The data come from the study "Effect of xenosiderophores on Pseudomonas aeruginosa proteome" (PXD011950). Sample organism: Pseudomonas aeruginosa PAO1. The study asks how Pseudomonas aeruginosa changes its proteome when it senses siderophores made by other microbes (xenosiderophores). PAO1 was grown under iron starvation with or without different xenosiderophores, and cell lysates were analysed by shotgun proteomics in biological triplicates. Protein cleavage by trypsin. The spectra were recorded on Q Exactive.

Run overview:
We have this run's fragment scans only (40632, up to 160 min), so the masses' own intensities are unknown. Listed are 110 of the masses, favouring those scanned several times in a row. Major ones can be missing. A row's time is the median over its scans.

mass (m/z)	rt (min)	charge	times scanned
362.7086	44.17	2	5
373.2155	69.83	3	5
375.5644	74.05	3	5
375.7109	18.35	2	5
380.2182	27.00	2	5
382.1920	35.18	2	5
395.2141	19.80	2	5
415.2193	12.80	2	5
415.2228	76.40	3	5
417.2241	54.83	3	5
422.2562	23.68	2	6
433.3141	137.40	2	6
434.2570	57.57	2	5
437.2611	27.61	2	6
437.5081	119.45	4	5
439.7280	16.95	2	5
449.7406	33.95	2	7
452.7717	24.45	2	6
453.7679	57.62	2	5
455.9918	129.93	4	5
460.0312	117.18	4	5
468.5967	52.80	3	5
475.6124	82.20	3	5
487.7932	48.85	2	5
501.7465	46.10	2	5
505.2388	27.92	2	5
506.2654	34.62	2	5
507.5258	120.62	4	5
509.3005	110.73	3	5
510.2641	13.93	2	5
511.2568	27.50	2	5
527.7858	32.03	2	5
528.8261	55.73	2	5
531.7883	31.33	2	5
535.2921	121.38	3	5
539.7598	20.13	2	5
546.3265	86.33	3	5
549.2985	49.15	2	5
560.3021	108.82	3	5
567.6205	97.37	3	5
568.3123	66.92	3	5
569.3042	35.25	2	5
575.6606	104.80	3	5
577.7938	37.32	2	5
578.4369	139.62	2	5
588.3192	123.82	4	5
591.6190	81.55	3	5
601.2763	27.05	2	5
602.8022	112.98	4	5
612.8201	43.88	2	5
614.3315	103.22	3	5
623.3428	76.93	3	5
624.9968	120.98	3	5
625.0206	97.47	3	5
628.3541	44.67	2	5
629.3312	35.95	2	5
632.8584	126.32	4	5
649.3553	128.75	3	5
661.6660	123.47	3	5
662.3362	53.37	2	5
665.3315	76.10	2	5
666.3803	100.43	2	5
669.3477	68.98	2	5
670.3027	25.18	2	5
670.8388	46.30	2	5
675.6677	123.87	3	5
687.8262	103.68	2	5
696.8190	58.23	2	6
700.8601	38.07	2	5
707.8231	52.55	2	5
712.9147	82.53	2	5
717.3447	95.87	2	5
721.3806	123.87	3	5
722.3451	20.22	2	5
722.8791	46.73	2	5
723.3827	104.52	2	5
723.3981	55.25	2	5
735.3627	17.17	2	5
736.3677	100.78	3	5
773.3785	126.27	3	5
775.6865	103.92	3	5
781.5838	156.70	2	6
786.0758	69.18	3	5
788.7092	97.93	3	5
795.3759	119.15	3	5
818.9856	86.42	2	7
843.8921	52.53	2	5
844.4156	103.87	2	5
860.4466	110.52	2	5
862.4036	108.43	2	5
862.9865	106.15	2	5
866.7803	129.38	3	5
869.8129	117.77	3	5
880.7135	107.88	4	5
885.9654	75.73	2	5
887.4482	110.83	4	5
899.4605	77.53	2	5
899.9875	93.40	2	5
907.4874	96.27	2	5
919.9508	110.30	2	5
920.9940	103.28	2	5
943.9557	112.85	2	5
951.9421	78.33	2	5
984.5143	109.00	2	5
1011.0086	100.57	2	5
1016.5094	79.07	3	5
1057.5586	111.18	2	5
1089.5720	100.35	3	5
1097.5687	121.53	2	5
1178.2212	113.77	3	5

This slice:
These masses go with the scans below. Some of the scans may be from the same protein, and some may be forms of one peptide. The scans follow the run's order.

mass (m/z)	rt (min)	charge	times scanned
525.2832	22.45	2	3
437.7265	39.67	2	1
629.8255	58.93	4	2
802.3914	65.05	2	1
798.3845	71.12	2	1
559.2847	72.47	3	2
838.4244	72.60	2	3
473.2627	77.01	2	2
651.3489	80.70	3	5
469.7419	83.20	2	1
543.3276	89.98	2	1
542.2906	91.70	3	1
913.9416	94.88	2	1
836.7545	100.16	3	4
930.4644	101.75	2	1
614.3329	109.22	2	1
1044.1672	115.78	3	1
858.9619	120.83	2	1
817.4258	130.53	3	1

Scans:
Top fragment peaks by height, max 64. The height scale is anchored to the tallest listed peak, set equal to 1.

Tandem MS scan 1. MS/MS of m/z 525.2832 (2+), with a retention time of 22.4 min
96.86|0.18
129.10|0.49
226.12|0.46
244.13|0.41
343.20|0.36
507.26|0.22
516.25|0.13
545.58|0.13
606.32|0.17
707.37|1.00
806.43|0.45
Peptide call: DKVTVTSGSR (highly likely)
Source protein: Probable phosphodiesterase (PA2990, Q9HZL4)
Fragment annotation:
b2-H2O+: 226.12
b2+: 244.13
b3+: 343.20
y6+: 606.32
y7+: 707.37
y8+: 806.43

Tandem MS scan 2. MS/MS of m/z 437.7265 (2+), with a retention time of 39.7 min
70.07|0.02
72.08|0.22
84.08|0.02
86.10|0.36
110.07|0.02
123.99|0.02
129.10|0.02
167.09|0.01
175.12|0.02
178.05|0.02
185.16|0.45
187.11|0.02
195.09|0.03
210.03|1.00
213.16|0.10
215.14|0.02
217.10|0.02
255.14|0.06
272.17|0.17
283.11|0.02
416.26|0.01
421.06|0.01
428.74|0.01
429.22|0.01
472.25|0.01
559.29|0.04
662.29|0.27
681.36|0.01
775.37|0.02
Peptide call: VICSAEPR (almost certain)
Source protein: Large ribosomal subunit protein bL36A (rpmJ, Q9HWF6)
Fragment annotation:
immonium P: 70.07
immonium V: 72.08
immonium L/I: 86.10
y1+: 175.12
a2+: 185.16
b2+: 213.16
int IC: 217.10
y2-NH3+: 255.14
y2+: 272.17
parent-NH3++: 429.22
y4+: 472.25
y5+: 559.29
y6+: 662.29
y7+: 775.37

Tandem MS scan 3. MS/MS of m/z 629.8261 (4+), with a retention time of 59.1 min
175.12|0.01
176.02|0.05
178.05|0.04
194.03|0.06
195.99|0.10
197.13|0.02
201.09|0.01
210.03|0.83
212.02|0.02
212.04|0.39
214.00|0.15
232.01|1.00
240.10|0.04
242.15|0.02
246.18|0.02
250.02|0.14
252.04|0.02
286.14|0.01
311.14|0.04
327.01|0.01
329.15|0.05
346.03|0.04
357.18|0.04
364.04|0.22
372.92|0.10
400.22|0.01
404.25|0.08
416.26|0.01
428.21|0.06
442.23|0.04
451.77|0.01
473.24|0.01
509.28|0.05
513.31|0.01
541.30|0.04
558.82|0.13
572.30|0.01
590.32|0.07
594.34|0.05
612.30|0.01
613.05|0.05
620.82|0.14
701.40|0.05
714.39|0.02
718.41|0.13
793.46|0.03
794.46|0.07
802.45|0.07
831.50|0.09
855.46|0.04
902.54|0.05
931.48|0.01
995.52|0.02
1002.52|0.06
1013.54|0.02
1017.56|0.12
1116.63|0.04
Peptide call: unassigned

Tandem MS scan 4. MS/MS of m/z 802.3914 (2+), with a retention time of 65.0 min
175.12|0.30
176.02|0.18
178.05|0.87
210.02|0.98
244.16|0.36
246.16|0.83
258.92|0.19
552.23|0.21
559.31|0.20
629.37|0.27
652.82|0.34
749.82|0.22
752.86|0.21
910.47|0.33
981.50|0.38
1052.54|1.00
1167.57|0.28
Peptide call: VAEHDAATLATYDAR (almost certain)
Source protein: Probable phosphodiesterase (PA2990, Q9HZL4)
Fragment annotation:
y1+: 175.12
y2+: 246.16
b5+: 552.23
y12++: 652.82
y14++: 752.86
y8+: 910.47
y9+: 981.50
y10+: 1052.54
y11+: 1167.57

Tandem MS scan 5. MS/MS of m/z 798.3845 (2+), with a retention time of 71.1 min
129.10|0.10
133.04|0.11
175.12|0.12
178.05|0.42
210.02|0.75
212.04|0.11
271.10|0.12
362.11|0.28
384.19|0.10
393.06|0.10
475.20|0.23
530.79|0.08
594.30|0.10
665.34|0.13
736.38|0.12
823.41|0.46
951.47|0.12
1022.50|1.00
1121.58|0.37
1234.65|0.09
Peptide call: NSC(cam)LVAQSAAGQSFR (almost certain)
Source protein: DUF4354 family protein (PA1934, Q9I2H0)
Fragment annotation:
immonium C(cam): 133.04
y1+: 175.12
b3+: 362.11
b4+: 475.20
y5+: 594.30
y6+: 665.34
y7+: 736.38
y8+: 823.41
y9+: 951.47
y10+: 1022.50
y11+: 1121.58
y12+: 1234.65

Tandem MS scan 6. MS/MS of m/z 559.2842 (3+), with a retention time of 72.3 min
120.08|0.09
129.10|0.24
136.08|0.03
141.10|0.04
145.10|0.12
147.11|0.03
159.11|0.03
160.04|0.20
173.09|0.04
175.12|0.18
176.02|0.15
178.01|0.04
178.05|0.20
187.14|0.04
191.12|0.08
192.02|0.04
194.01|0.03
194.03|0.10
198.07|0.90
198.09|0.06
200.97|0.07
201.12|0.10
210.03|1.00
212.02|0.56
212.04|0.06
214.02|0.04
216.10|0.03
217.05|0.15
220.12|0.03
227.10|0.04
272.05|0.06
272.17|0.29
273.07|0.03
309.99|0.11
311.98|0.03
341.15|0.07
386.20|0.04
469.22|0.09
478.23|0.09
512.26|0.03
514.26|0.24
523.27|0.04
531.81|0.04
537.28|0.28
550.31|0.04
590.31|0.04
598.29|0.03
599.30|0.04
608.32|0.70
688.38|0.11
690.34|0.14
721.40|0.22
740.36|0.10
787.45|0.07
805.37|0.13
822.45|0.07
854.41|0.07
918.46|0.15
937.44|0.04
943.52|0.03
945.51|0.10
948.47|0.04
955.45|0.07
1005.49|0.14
Peptide call: GAKGEAPENTLASFQR (highly likely)
Source protein: Probable phosphodiesterase (PA2990, Q9HZL4)
Fragment annotation:
b3-H2O++: 120.08
y1+: 175.12
int PEN: 341.15
int AKGE: 386.20
b10-H2O++: 469.22
b10++: 478.23
b6+: 514.26
y4+: 537.28
y5-H2O+: 590.31
y5+: 608.32
y6+: 721.40
b8+: 740.36
y7+: 822.45
b9+: 854.41
b10-H2O+: 937.44
b10+: 955.45

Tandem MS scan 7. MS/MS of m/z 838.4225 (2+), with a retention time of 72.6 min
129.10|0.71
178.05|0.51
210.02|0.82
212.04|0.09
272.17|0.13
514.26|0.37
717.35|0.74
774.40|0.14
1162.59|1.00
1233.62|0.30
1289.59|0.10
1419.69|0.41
Peptide call: GAKGEAPENTLASFQR (highly likely)
Source protein: Probable phosphodiesterase (PA2990, Q9HZL4)
Fragment annotation:
b6+: 514.26
y14++: 774.40
y10+: 1162.59
y11+: 1233.62
y13+: 1419.69

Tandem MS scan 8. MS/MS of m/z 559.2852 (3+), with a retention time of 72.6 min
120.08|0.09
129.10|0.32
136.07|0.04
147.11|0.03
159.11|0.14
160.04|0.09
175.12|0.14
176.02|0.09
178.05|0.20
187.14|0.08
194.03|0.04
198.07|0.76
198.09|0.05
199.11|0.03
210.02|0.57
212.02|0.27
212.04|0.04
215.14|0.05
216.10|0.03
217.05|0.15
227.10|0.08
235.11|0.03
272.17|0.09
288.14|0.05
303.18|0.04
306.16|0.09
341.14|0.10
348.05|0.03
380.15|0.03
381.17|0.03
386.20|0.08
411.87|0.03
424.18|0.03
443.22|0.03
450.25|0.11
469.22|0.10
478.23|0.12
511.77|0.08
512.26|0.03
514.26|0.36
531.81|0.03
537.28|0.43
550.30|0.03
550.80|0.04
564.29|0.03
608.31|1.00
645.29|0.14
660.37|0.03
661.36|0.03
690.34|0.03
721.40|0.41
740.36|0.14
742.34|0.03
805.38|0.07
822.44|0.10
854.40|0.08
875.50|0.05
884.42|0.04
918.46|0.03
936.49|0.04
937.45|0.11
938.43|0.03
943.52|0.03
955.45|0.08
The same precursor as scan 6 and at about the same time. The peaks in common include that scan's b9+, b10+, b10++, y1+, y4+, y5+, y6+ and y7+.
Peptide call: GAKGEAPENTLASFQR (almost certain)
Source protein: Probable phosphodiesterase (PA2990, Q9HZL4)
Fragment annotation:
b3-H2O++: 120.08
y1+: 175.12
int TL-CO: 187.14
int NT-H2O: 198.09
int PE-CO: 199.11
int TL: 215.14
int NT: 216.10
int PE: 227.10
int SF: 235.11
y2+: 303.18
b7++: 306.16
int PEN: 341.14
int AKGE: 386.20
b5+: 443.22
y3+: 450.25
b10-H2O++: 469.22
b10++: 478.23
b6+: 514.26
y4+: 537.28
y5+: 608.31
y6+: 721.40
b8+: 740.36
y7+: 822.44
b9+: 854.40
y8+: 936.49
b10-H2O+: 937.45
b10-NH3+: 938.43
b10+: 955.45

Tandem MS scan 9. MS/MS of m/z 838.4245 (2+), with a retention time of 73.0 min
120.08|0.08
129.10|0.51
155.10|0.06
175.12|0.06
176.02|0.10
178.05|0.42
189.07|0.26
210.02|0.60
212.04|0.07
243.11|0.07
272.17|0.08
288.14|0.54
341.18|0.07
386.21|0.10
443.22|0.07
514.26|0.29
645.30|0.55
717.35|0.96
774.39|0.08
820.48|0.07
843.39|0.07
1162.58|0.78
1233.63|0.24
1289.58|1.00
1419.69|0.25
Same neutral mass as scan 8, at another charge and at about the same time. Recurring here: that scan's b5+, b6+ and y1+.
Peptide call: GAKGEAPENTLASFQR (highly likely)
Source protein: Probable phosphodiesterase (PA2990, Q9HZL4)
Fragment annotation:
immonium F: 120.08
y1+: 175.12
int AKGE: 386.21
b5+: 443.22
b6+: 514.26
y14++: 774.39
y10+: 1162.58
y11+: 1233.63
y13+: 1419.69

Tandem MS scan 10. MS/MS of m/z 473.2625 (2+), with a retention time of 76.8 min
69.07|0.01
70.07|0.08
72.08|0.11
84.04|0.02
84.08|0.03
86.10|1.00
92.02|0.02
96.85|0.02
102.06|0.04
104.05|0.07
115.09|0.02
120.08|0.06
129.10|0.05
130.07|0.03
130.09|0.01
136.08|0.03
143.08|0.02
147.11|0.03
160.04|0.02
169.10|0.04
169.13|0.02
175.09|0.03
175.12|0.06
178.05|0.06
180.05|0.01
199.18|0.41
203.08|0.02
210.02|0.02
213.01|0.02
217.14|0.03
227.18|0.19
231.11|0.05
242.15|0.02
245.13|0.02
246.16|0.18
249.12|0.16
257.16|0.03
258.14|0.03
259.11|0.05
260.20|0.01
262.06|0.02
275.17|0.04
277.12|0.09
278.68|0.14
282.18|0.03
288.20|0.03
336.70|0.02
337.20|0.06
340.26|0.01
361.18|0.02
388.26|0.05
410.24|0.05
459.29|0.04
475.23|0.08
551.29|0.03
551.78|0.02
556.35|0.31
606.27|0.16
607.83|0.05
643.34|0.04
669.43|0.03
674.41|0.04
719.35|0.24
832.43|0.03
Peptide call: LLLMNDAR (almost certain)
Source protein: HIT domain-containing protein (PA0959, Q9I500)
Fragment annotation:
immonium L/I: 86.10
immonium M: 104.05
y1+: 175.12
a2+: 199.18
int LM-CO: 217.14
b2+: 227.18
int LM: 245.13
y2+: 246.16
b3+: 340.26
y3+: 361.18
y4+: 475.23
y5+: 606.27
y6+: 719.35
y7+: 832.43
Probable co-eluting peptide: EFIPAIQK/2 at m/z 473.27, with y1+ 147.11, y2+ 275.17, b2+ 277.12, y3+ 388.26, y4+ 459.29, y5+ 556.35, y6+ 669.43

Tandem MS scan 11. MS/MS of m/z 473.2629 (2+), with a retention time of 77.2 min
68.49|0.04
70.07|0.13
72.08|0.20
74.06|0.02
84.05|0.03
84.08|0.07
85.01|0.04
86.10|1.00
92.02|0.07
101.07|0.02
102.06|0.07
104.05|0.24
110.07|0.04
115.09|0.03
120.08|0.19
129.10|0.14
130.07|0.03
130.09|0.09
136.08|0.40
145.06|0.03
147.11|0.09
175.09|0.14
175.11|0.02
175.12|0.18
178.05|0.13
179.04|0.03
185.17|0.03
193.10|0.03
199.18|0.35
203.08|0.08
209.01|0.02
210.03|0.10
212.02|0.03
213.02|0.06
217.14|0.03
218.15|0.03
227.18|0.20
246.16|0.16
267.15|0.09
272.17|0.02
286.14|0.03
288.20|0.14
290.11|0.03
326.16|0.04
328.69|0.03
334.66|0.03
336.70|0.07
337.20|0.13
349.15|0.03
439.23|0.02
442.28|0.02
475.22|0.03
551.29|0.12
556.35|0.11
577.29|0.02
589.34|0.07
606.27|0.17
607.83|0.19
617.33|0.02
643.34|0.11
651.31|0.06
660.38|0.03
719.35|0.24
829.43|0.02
The same precursor as scan 10 and at about the same time. Recurring here: that scan's b2+, y1+, y2+, y4+, y5+ and y6+.
Peptide call: LLLMNDAR (highly likely)
Source protein: HIT domain-containing protein (PA0959, Q9I500)
Fragment annotation:
immonium L/I: 86.10
immonium M: 104.05
y1+: 175.12
a2+: 199.18
b2+: 227.18
y2+: 246.16
y4+: 475.22
y5+: 606.27
y6+: 719.35

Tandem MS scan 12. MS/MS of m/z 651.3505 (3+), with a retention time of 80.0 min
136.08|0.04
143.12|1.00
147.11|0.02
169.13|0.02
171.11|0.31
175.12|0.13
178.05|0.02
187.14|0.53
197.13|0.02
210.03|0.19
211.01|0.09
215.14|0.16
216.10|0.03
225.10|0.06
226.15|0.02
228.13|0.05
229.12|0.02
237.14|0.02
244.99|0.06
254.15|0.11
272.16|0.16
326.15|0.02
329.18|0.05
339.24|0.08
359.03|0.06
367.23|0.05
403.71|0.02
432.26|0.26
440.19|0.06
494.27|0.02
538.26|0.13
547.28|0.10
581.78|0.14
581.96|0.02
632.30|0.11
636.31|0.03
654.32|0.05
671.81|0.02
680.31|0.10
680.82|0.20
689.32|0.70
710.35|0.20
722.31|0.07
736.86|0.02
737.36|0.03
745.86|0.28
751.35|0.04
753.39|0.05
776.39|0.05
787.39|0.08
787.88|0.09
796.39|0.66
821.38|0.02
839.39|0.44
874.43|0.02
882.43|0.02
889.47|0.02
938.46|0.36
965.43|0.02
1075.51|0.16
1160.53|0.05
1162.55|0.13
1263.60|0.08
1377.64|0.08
Peptide call: no peptide assigned

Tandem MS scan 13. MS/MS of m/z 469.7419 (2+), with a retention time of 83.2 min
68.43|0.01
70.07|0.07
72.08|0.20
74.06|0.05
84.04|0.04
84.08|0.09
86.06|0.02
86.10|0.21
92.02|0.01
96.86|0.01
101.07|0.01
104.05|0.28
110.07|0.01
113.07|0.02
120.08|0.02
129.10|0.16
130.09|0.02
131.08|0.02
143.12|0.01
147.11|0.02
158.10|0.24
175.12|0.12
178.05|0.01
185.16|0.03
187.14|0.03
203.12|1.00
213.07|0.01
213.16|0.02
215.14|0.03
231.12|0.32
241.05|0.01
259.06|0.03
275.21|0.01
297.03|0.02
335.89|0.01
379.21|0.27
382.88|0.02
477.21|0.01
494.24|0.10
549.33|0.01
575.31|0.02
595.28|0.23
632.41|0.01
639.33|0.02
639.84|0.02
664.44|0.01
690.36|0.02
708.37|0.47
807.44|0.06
Peptide call: MVLTDGFR (almost certain)
Source protein: HIT domain-containing protein (PA0959, Q9I500)
Fragment annotation:
immonium V: 72.08
immonium T: 74.06
immonium L/I: 86.10
immonium M: 104.05
immonium F: 120.08
y1+: 175.12
int VL-CO: 185.16
int LT-CO: 187.14
a2+: 203.12
int VL: 213.16
int LT: 215.14
b2+: 231.12
y3+: 379.21
y4-NH3+: 477.21
y4+: 494.24
y5+: 595.28
y6-H2O+: 690.36
y6+: 708.37
y7+: 807.44

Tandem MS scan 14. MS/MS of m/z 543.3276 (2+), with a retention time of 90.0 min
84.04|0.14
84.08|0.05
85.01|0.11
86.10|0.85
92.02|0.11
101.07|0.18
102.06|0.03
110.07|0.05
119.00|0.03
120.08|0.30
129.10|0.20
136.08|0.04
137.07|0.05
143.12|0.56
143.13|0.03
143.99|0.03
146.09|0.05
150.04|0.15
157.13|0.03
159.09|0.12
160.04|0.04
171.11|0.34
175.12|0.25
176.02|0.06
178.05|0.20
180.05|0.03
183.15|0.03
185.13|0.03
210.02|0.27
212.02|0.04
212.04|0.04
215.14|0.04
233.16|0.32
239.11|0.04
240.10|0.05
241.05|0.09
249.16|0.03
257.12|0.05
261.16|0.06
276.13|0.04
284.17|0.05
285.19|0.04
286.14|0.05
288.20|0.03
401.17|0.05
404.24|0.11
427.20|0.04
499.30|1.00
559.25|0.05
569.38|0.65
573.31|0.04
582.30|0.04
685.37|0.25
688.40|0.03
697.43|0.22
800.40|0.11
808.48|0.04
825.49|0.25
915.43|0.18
Peptide call: LFQQPALLR (almost certain)
Source protein: HDOD domain-containing protein (PA4955, Q9HUL0)
Fragment annotation:
immonium Q-NH3: 84.04
immonium L/I: 86.10
immonium Q: 101.07
immonium F: 120.08
y1+: 175.12
a2+: 233.16
b2+: 261.16
y5++: 285.19
y2+: 288.20
y5+: 569.38
b6+: 685.37
y6+: 697.43
y7-NH3+: 808.48
y7+: 825.49
Probable co-eluting peptide: GLDDWPGVAR/2 at m/z 543.27, with b2+ 171.11, b3+ 286.14, b4+ 401.17, y5+ 499.30, y7+ 800.40, y8+ 915.43

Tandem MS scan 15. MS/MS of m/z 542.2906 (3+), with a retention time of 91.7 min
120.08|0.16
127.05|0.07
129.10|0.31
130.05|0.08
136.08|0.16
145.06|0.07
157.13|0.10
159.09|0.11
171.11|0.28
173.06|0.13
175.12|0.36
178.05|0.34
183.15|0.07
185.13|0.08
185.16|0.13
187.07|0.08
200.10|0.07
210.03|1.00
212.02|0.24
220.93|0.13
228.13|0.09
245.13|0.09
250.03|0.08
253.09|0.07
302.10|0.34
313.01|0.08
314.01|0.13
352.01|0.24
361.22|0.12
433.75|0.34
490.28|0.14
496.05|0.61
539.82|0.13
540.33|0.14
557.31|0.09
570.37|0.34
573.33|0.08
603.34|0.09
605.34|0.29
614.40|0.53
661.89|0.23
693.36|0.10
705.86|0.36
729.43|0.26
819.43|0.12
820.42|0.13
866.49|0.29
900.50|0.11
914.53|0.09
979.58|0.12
Peptide call: DGELMVIHDPTLKR via the M+1 peak (almost certain)
Source protein: Probable phosphodiesterase (PA2990, Q9HZL4)
Fragment annotation:
a2+: 145.06
b2+: 173.06
y1+: 175.12
b3+: 302.10
y7++: 433.75
y8++: 490.28
y9++: 539.82
y9++ isotope: 540.33
y10++: 605.34
y5+: 614.40
y11++: 661.89
y6+: 729.43
y7+: 866.49
y8+: 979.58

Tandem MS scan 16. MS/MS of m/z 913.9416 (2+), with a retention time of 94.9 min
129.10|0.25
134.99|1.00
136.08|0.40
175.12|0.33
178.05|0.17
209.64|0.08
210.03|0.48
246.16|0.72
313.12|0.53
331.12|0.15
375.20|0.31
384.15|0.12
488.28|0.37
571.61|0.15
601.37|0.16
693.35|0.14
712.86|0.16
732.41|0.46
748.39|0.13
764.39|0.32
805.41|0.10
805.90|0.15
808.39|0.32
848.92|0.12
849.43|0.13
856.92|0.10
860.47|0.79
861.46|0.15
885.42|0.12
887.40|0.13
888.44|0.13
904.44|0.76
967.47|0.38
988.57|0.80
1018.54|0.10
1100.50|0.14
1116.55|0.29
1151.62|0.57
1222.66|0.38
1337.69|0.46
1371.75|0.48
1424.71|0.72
Peptide call: unidentified
Some peaks fit a peptide that may have been co-isolated: ESNASDAYKQMILEAR/2 at m/z 913.44, with y1+ 175.12, y2+ 246.16, b3+ 331.12, y3+ 375.20, y4+ 488.28, y5+ 601.37, y6+ 732.41, y7+ 860.47, y9+ 1151.62, y10+ 1222.66, y11+ 1337.69, y12+ 1424.71

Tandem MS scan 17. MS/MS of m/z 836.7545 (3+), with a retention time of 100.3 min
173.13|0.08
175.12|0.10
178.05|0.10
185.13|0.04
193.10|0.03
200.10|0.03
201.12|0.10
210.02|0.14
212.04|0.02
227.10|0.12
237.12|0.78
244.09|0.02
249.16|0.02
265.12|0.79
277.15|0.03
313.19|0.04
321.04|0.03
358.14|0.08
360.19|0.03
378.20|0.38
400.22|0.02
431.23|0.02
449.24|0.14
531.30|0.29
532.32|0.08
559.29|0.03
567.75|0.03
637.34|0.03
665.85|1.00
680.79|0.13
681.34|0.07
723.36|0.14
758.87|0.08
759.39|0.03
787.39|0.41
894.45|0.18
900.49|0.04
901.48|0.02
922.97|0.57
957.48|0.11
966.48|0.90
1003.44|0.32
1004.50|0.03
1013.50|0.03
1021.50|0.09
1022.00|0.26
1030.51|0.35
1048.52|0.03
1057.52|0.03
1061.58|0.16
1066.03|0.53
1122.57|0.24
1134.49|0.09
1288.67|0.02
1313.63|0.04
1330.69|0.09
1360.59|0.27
Peptide call: TYLAQSGLTGADGPDASSAGRPLFR (almost certain)
Source protein: Membrane protein insertase YidC (yidC, Q9HT06)
Fragment annotation:
y1+: 175.12
int LA: 185.13
int AQ: 200.10
a2+: 237.12
int GAD: 244.09
int YL-CO: 249.16
b2+: 265.12
int YL: 277.15
int LAQ: 313.19
b3-H2O+: 360.19
b3+: 378.20
int LAQS: 400.22
b4-H2O+: 431.23
b4+: 449.24
y10++: 531.30
y4+: 532.32
b5-H2O+: 559.29
y12++: 637.34
y13++: 665.85
y14++: 723.36
y15++: 758.87
y16++: 787.39
y18++: 894.45
y19++: 922.97
y20-H2O++: 957.48
y20++: 966.48
y21-H2O++: 1021.50
y21-NH3++: 1022.00
y21++: 1030.51
y22-NH3++: 1057.52
y10+: 1061.58
y22++: 1066.03
y23++: 1122.57
y13+: 1330.69

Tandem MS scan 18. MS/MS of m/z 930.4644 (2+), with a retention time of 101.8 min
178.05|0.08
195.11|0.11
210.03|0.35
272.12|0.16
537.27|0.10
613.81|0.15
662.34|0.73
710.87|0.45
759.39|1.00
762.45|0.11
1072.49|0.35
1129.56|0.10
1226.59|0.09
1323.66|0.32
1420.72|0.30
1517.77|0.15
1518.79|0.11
Peptide call: AEAAPPPPPSAEALAEWR (highly likely)
Source protein: HDOD domain-containing protein (PA4955, Q9HUL0)
Fragment annotation:
int PP: 195.11
b3+: 272.12
b6+: 537.27
y11++: 613.81
y12++: 662.34
y13++: 710.87
y14++: 759.39
y10+: 1129.56
y12+: 1323.66
y13+: 1420.72
y14+: 1517.77

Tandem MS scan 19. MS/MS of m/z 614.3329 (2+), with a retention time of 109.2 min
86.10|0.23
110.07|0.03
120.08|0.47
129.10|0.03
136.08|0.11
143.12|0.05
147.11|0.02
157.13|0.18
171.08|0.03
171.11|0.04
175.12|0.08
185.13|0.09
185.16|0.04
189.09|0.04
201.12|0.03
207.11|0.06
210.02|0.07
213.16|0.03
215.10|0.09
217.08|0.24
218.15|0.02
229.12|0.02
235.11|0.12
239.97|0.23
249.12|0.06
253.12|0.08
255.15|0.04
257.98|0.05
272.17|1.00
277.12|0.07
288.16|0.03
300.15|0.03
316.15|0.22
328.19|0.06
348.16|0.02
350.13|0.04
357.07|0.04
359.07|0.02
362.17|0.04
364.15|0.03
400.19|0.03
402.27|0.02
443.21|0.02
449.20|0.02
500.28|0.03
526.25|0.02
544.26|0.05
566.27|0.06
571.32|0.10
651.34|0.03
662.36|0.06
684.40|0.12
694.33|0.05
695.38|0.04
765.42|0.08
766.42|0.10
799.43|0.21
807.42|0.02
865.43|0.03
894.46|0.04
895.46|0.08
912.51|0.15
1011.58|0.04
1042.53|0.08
Peptide call: TDVLDLAIDPR (almost certain)
Source protein: Membrane protein insertase YidC (yidC, Q9HT06)
Fragment annotation:
immonium L/I: 86.10
int LA-CO: 157.13
y1+: 175.12
int LA: 185.13
int VL-CO: 185.16
a2+: 189.09
int LD-CO: 201.12
int VL: 213.16
int DV: 215.10
b2+: 217.08
int LD: 229.12
y2-NH3+: 255.15
y2+: 272.17
a3+: 288.16
int DLA: 300.15
b3+: 316.15
int DVL: 328.19
int DVLD: 443.21
y4+: 500.28
b5-H2O+: 526.25
b5+: 544.26
y5+: 571.32
y6+: 684.40
y7+: 799.43
y8+: 912.51
y9+: 1011.58

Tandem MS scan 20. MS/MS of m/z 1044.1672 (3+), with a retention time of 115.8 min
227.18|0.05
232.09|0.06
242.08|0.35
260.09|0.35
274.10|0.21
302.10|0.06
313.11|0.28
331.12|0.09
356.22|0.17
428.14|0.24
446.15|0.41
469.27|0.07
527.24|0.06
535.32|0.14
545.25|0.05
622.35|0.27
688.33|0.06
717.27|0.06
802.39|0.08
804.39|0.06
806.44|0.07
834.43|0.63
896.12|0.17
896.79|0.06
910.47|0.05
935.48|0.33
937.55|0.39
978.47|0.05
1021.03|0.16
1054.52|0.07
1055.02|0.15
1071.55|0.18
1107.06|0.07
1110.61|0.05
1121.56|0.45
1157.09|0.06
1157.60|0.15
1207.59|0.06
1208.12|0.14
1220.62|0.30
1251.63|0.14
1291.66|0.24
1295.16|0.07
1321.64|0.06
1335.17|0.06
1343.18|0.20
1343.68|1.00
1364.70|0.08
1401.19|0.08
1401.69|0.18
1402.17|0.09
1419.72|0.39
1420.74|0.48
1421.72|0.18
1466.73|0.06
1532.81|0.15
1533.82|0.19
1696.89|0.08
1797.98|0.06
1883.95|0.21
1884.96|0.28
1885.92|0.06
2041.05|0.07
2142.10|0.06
Peptide call: DGSADPSSTTATGVSTYLGAAVWTPDSPYKK (almost certain)
Source protein: Membrane protein insertase YidC (yidC, Q9HT06)
Fragment annotation:
a3+: 232.09
b3-H2O+: 242.08
b3+: 260.09
int SAD: 274.10
b4-H2O+: 313.11
b4+: 331.12
b5-H2O+: 428.14
b5+: 446.15
y4+: 535.32
int PSSTTA: 545.25
y5+: 622.35
int PDSPYK: 688.33
b8+: 717.27
y7+: 834.43
y8+: 935.48
y9+: 1121.56
y22++: 1157.09
y22++ isotope: 1157.60
y10+: 1220.62
y11+: 1291.66
y26++: 1343.18
y13+: 1419.72
y13+ isotope: 1420.74
y14+: 1532.81
y14+ isotope: 1533.82
y17+: 1883.95
y17+ isotope: 1884.96

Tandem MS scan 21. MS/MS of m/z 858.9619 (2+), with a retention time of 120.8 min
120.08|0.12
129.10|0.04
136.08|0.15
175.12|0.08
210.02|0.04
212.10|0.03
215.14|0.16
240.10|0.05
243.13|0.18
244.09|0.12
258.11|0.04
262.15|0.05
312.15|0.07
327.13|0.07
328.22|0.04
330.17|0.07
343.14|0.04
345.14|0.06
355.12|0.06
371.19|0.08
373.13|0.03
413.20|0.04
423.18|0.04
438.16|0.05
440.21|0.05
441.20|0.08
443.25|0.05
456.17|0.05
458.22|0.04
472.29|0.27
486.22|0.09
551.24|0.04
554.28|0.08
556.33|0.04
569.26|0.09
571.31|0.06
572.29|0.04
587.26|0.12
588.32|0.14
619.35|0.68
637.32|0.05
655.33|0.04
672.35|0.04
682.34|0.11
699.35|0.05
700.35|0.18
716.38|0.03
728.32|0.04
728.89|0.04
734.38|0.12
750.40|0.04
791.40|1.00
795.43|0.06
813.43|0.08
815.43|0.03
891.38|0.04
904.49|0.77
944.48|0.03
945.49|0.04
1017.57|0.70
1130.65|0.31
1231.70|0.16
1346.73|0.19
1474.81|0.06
Peptide call: LEQDTLLLGDFPLSR (almost certain)
Source protein: HIT domain-containing protein (PA0959, Q9I500)
Fragment annotation:
immonium F: 120.08
y1+: 175.12
a2+: 215.14
int EQ-H2O: 240.10
b2+: 243.13
int QD: 244.09
int EQ: 258.11
y2+: 262.15
int DTL-H2O: 312.15
int QDT-H2O: 327.13
int TLL: 328.22
int DTL: 330.17
int QDT: 345.14
int EQD-H2O: 355.12
b3+: 371.19
int EQD: 373.13
int DTLL: 443.25
a4+: 458.22
y4+: 472.29
b4+: 486.22
b5-H2O+: 569.26
b5+: 587.26
y5+: 619.35
a6+: 672.35
b6-H2O+: 682.34
b6+: 700.35
y6-H2O+: 716.38
y13-H2O++: 728.89
y6+: 734.38
y7+: 791.40
b7-H2O+: 795.43
b7+: 813.43
y8+: 904.49
y9+: 1017.57
y10+: 1130.65
y11+: 1231.70
y12+: 1346.73
Probable co-eluting peptide: QGGEQEVYYISGGFLEVQPNMVK/3 at m/z 858.09, with y5+ 588.32, b7+ 728.32, b8+ 891.38, y8+ 944.48

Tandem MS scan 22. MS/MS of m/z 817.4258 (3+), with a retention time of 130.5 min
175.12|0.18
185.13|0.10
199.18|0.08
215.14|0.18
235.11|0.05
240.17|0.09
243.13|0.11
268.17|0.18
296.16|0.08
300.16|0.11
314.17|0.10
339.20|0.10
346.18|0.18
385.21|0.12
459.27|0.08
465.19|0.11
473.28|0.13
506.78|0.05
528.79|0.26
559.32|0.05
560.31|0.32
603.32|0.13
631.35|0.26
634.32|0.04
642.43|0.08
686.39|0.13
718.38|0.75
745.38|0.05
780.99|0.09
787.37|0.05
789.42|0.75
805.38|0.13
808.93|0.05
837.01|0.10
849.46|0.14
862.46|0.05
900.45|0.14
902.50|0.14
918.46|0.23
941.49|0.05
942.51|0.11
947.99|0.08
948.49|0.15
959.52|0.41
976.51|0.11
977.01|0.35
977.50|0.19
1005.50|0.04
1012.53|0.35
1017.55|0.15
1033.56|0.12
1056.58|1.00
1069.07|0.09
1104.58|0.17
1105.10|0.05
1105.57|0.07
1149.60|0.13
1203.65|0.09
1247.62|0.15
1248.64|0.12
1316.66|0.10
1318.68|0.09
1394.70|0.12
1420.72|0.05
Peptide call: LADFGVDSLITDFPGLASATLGNR (almost certain)
Source protein: Probable phosphodiesterase (PA2990, Q9HZL4)
Fragment annotation:
y1+: 175.12
b2+: 185.13
int IT: 215.14
int PGL: 268.17
b3+: 300.16
int PGLA: 339.20
y3+: 346.18
y4+: 459.27
y11++: 528.79
y5+: 560.31
b6+: 603.32
y6+: 631.35
y7+: 718.38
b8-H2O+: 787.37
y8+: 789.42
b8+: 805.38
b9-H2O+: 900.45
y9+: 902.50
b9+: 918.46
y10+: 959.52
y11+: 1056.58
y12+: 1203.65
b12+: 1247.62
y13+: 1318.68
b13+: 1394.70
Probable co-eluting peptide: MWFLWQLEPDSPAYNVGGLAR/3 at m/z 817.40, with b3+ 465.19, y5+ 473.28, b7+ 1005.50, y10+ 1017.55, y11+ 1104.58, y13+ 1316.66

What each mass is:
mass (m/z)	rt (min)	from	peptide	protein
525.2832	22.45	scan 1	DKVTVTSGSR	Probable phosphodiesterase (Q9HZL4)
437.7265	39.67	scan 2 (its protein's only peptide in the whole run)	VICSAEPR	rpmJ (rests on one peptide)
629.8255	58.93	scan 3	not assigned	-
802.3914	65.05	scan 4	VAEHDAATLATYDAR	Probable phosphodiesterase (Q9HZL4)
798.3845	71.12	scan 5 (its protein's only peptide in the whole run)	NSC(cam)LVAQSAAGQSFR	DUF4354 family protein (Q9I2H0) (rests on one peptide)
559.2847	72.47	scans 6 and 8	GAKGEAPENTLASFQR	Probable phosphodiesterase (Q9HZL4)
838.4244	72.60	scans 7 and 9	GAKGEAPENTLASFQR	Probable phosphodiesterase (Q9HZL4)
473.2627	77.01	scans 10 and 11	LLLMNDAR	HIT domain-containing protein (Q9I500)
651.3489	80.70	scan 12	not assigned	-
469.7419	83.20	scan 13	MVLTDGFR	HIT domain-containing protein (Q9I500)
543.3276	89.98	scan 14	LFQQPALLR	HDOD domain-containing protein (Q9HUL0)
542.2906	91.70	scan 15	DGELMVIHDPTLKR via the M+1 peak	Probable phosphodiesterase (Q9HZL4)
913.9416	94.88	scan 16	not assigned	-
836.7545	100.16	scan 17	TYLAQSGLTGADGPDASSAGRPLFR	yidC
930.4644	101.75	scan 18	AEAAPPPPPSAEALAEWR	HDOD domain-containing protein (Q9HUL0)
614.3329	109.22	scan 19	TDVLDLAIDPR	yidC
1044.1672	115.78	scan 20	DGSADPSSTTATGVSTYLGAAVWTPDSPYKK	yidC
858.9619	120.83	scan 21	LEQDTLLLGDFPLSR	HIT domain-containing protein (Q9I500)
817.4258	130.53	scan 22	LADFGVDSLITDFPGLASATLGNR	Probable phosphodiesterase (Q9HZL4)

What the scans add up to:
- Scans 1, 4, 6, 7, 8, 9, 15 and 22: 5 peptides of Probable phosphodiesterase (PA2990, Q9HZL4). These scans cover residues 9-24, 42-55, 63-77, 134-143 and 217-240 of its 240 residues.
- Scans 10, 11, 13 and 21: 3 peptides of HIT domain-containing protein (PA0959, Q9I500). These scans cover residues 75-97 and 197-204 of its 209 residues.
- Scans 14 and 18: 2 peptides of HDOD domain-containing protein (PA4955, Q9HUL0). These scans cover residues 324-341 and 416-424 of its 503 residues.
- Scans 17, 19 and 20: 3 peptides of Membrane protein insertase YidC (yidC, Q9HT06). These scans cover residues 86-96, 129-153 and 240-270 of its 578 residues.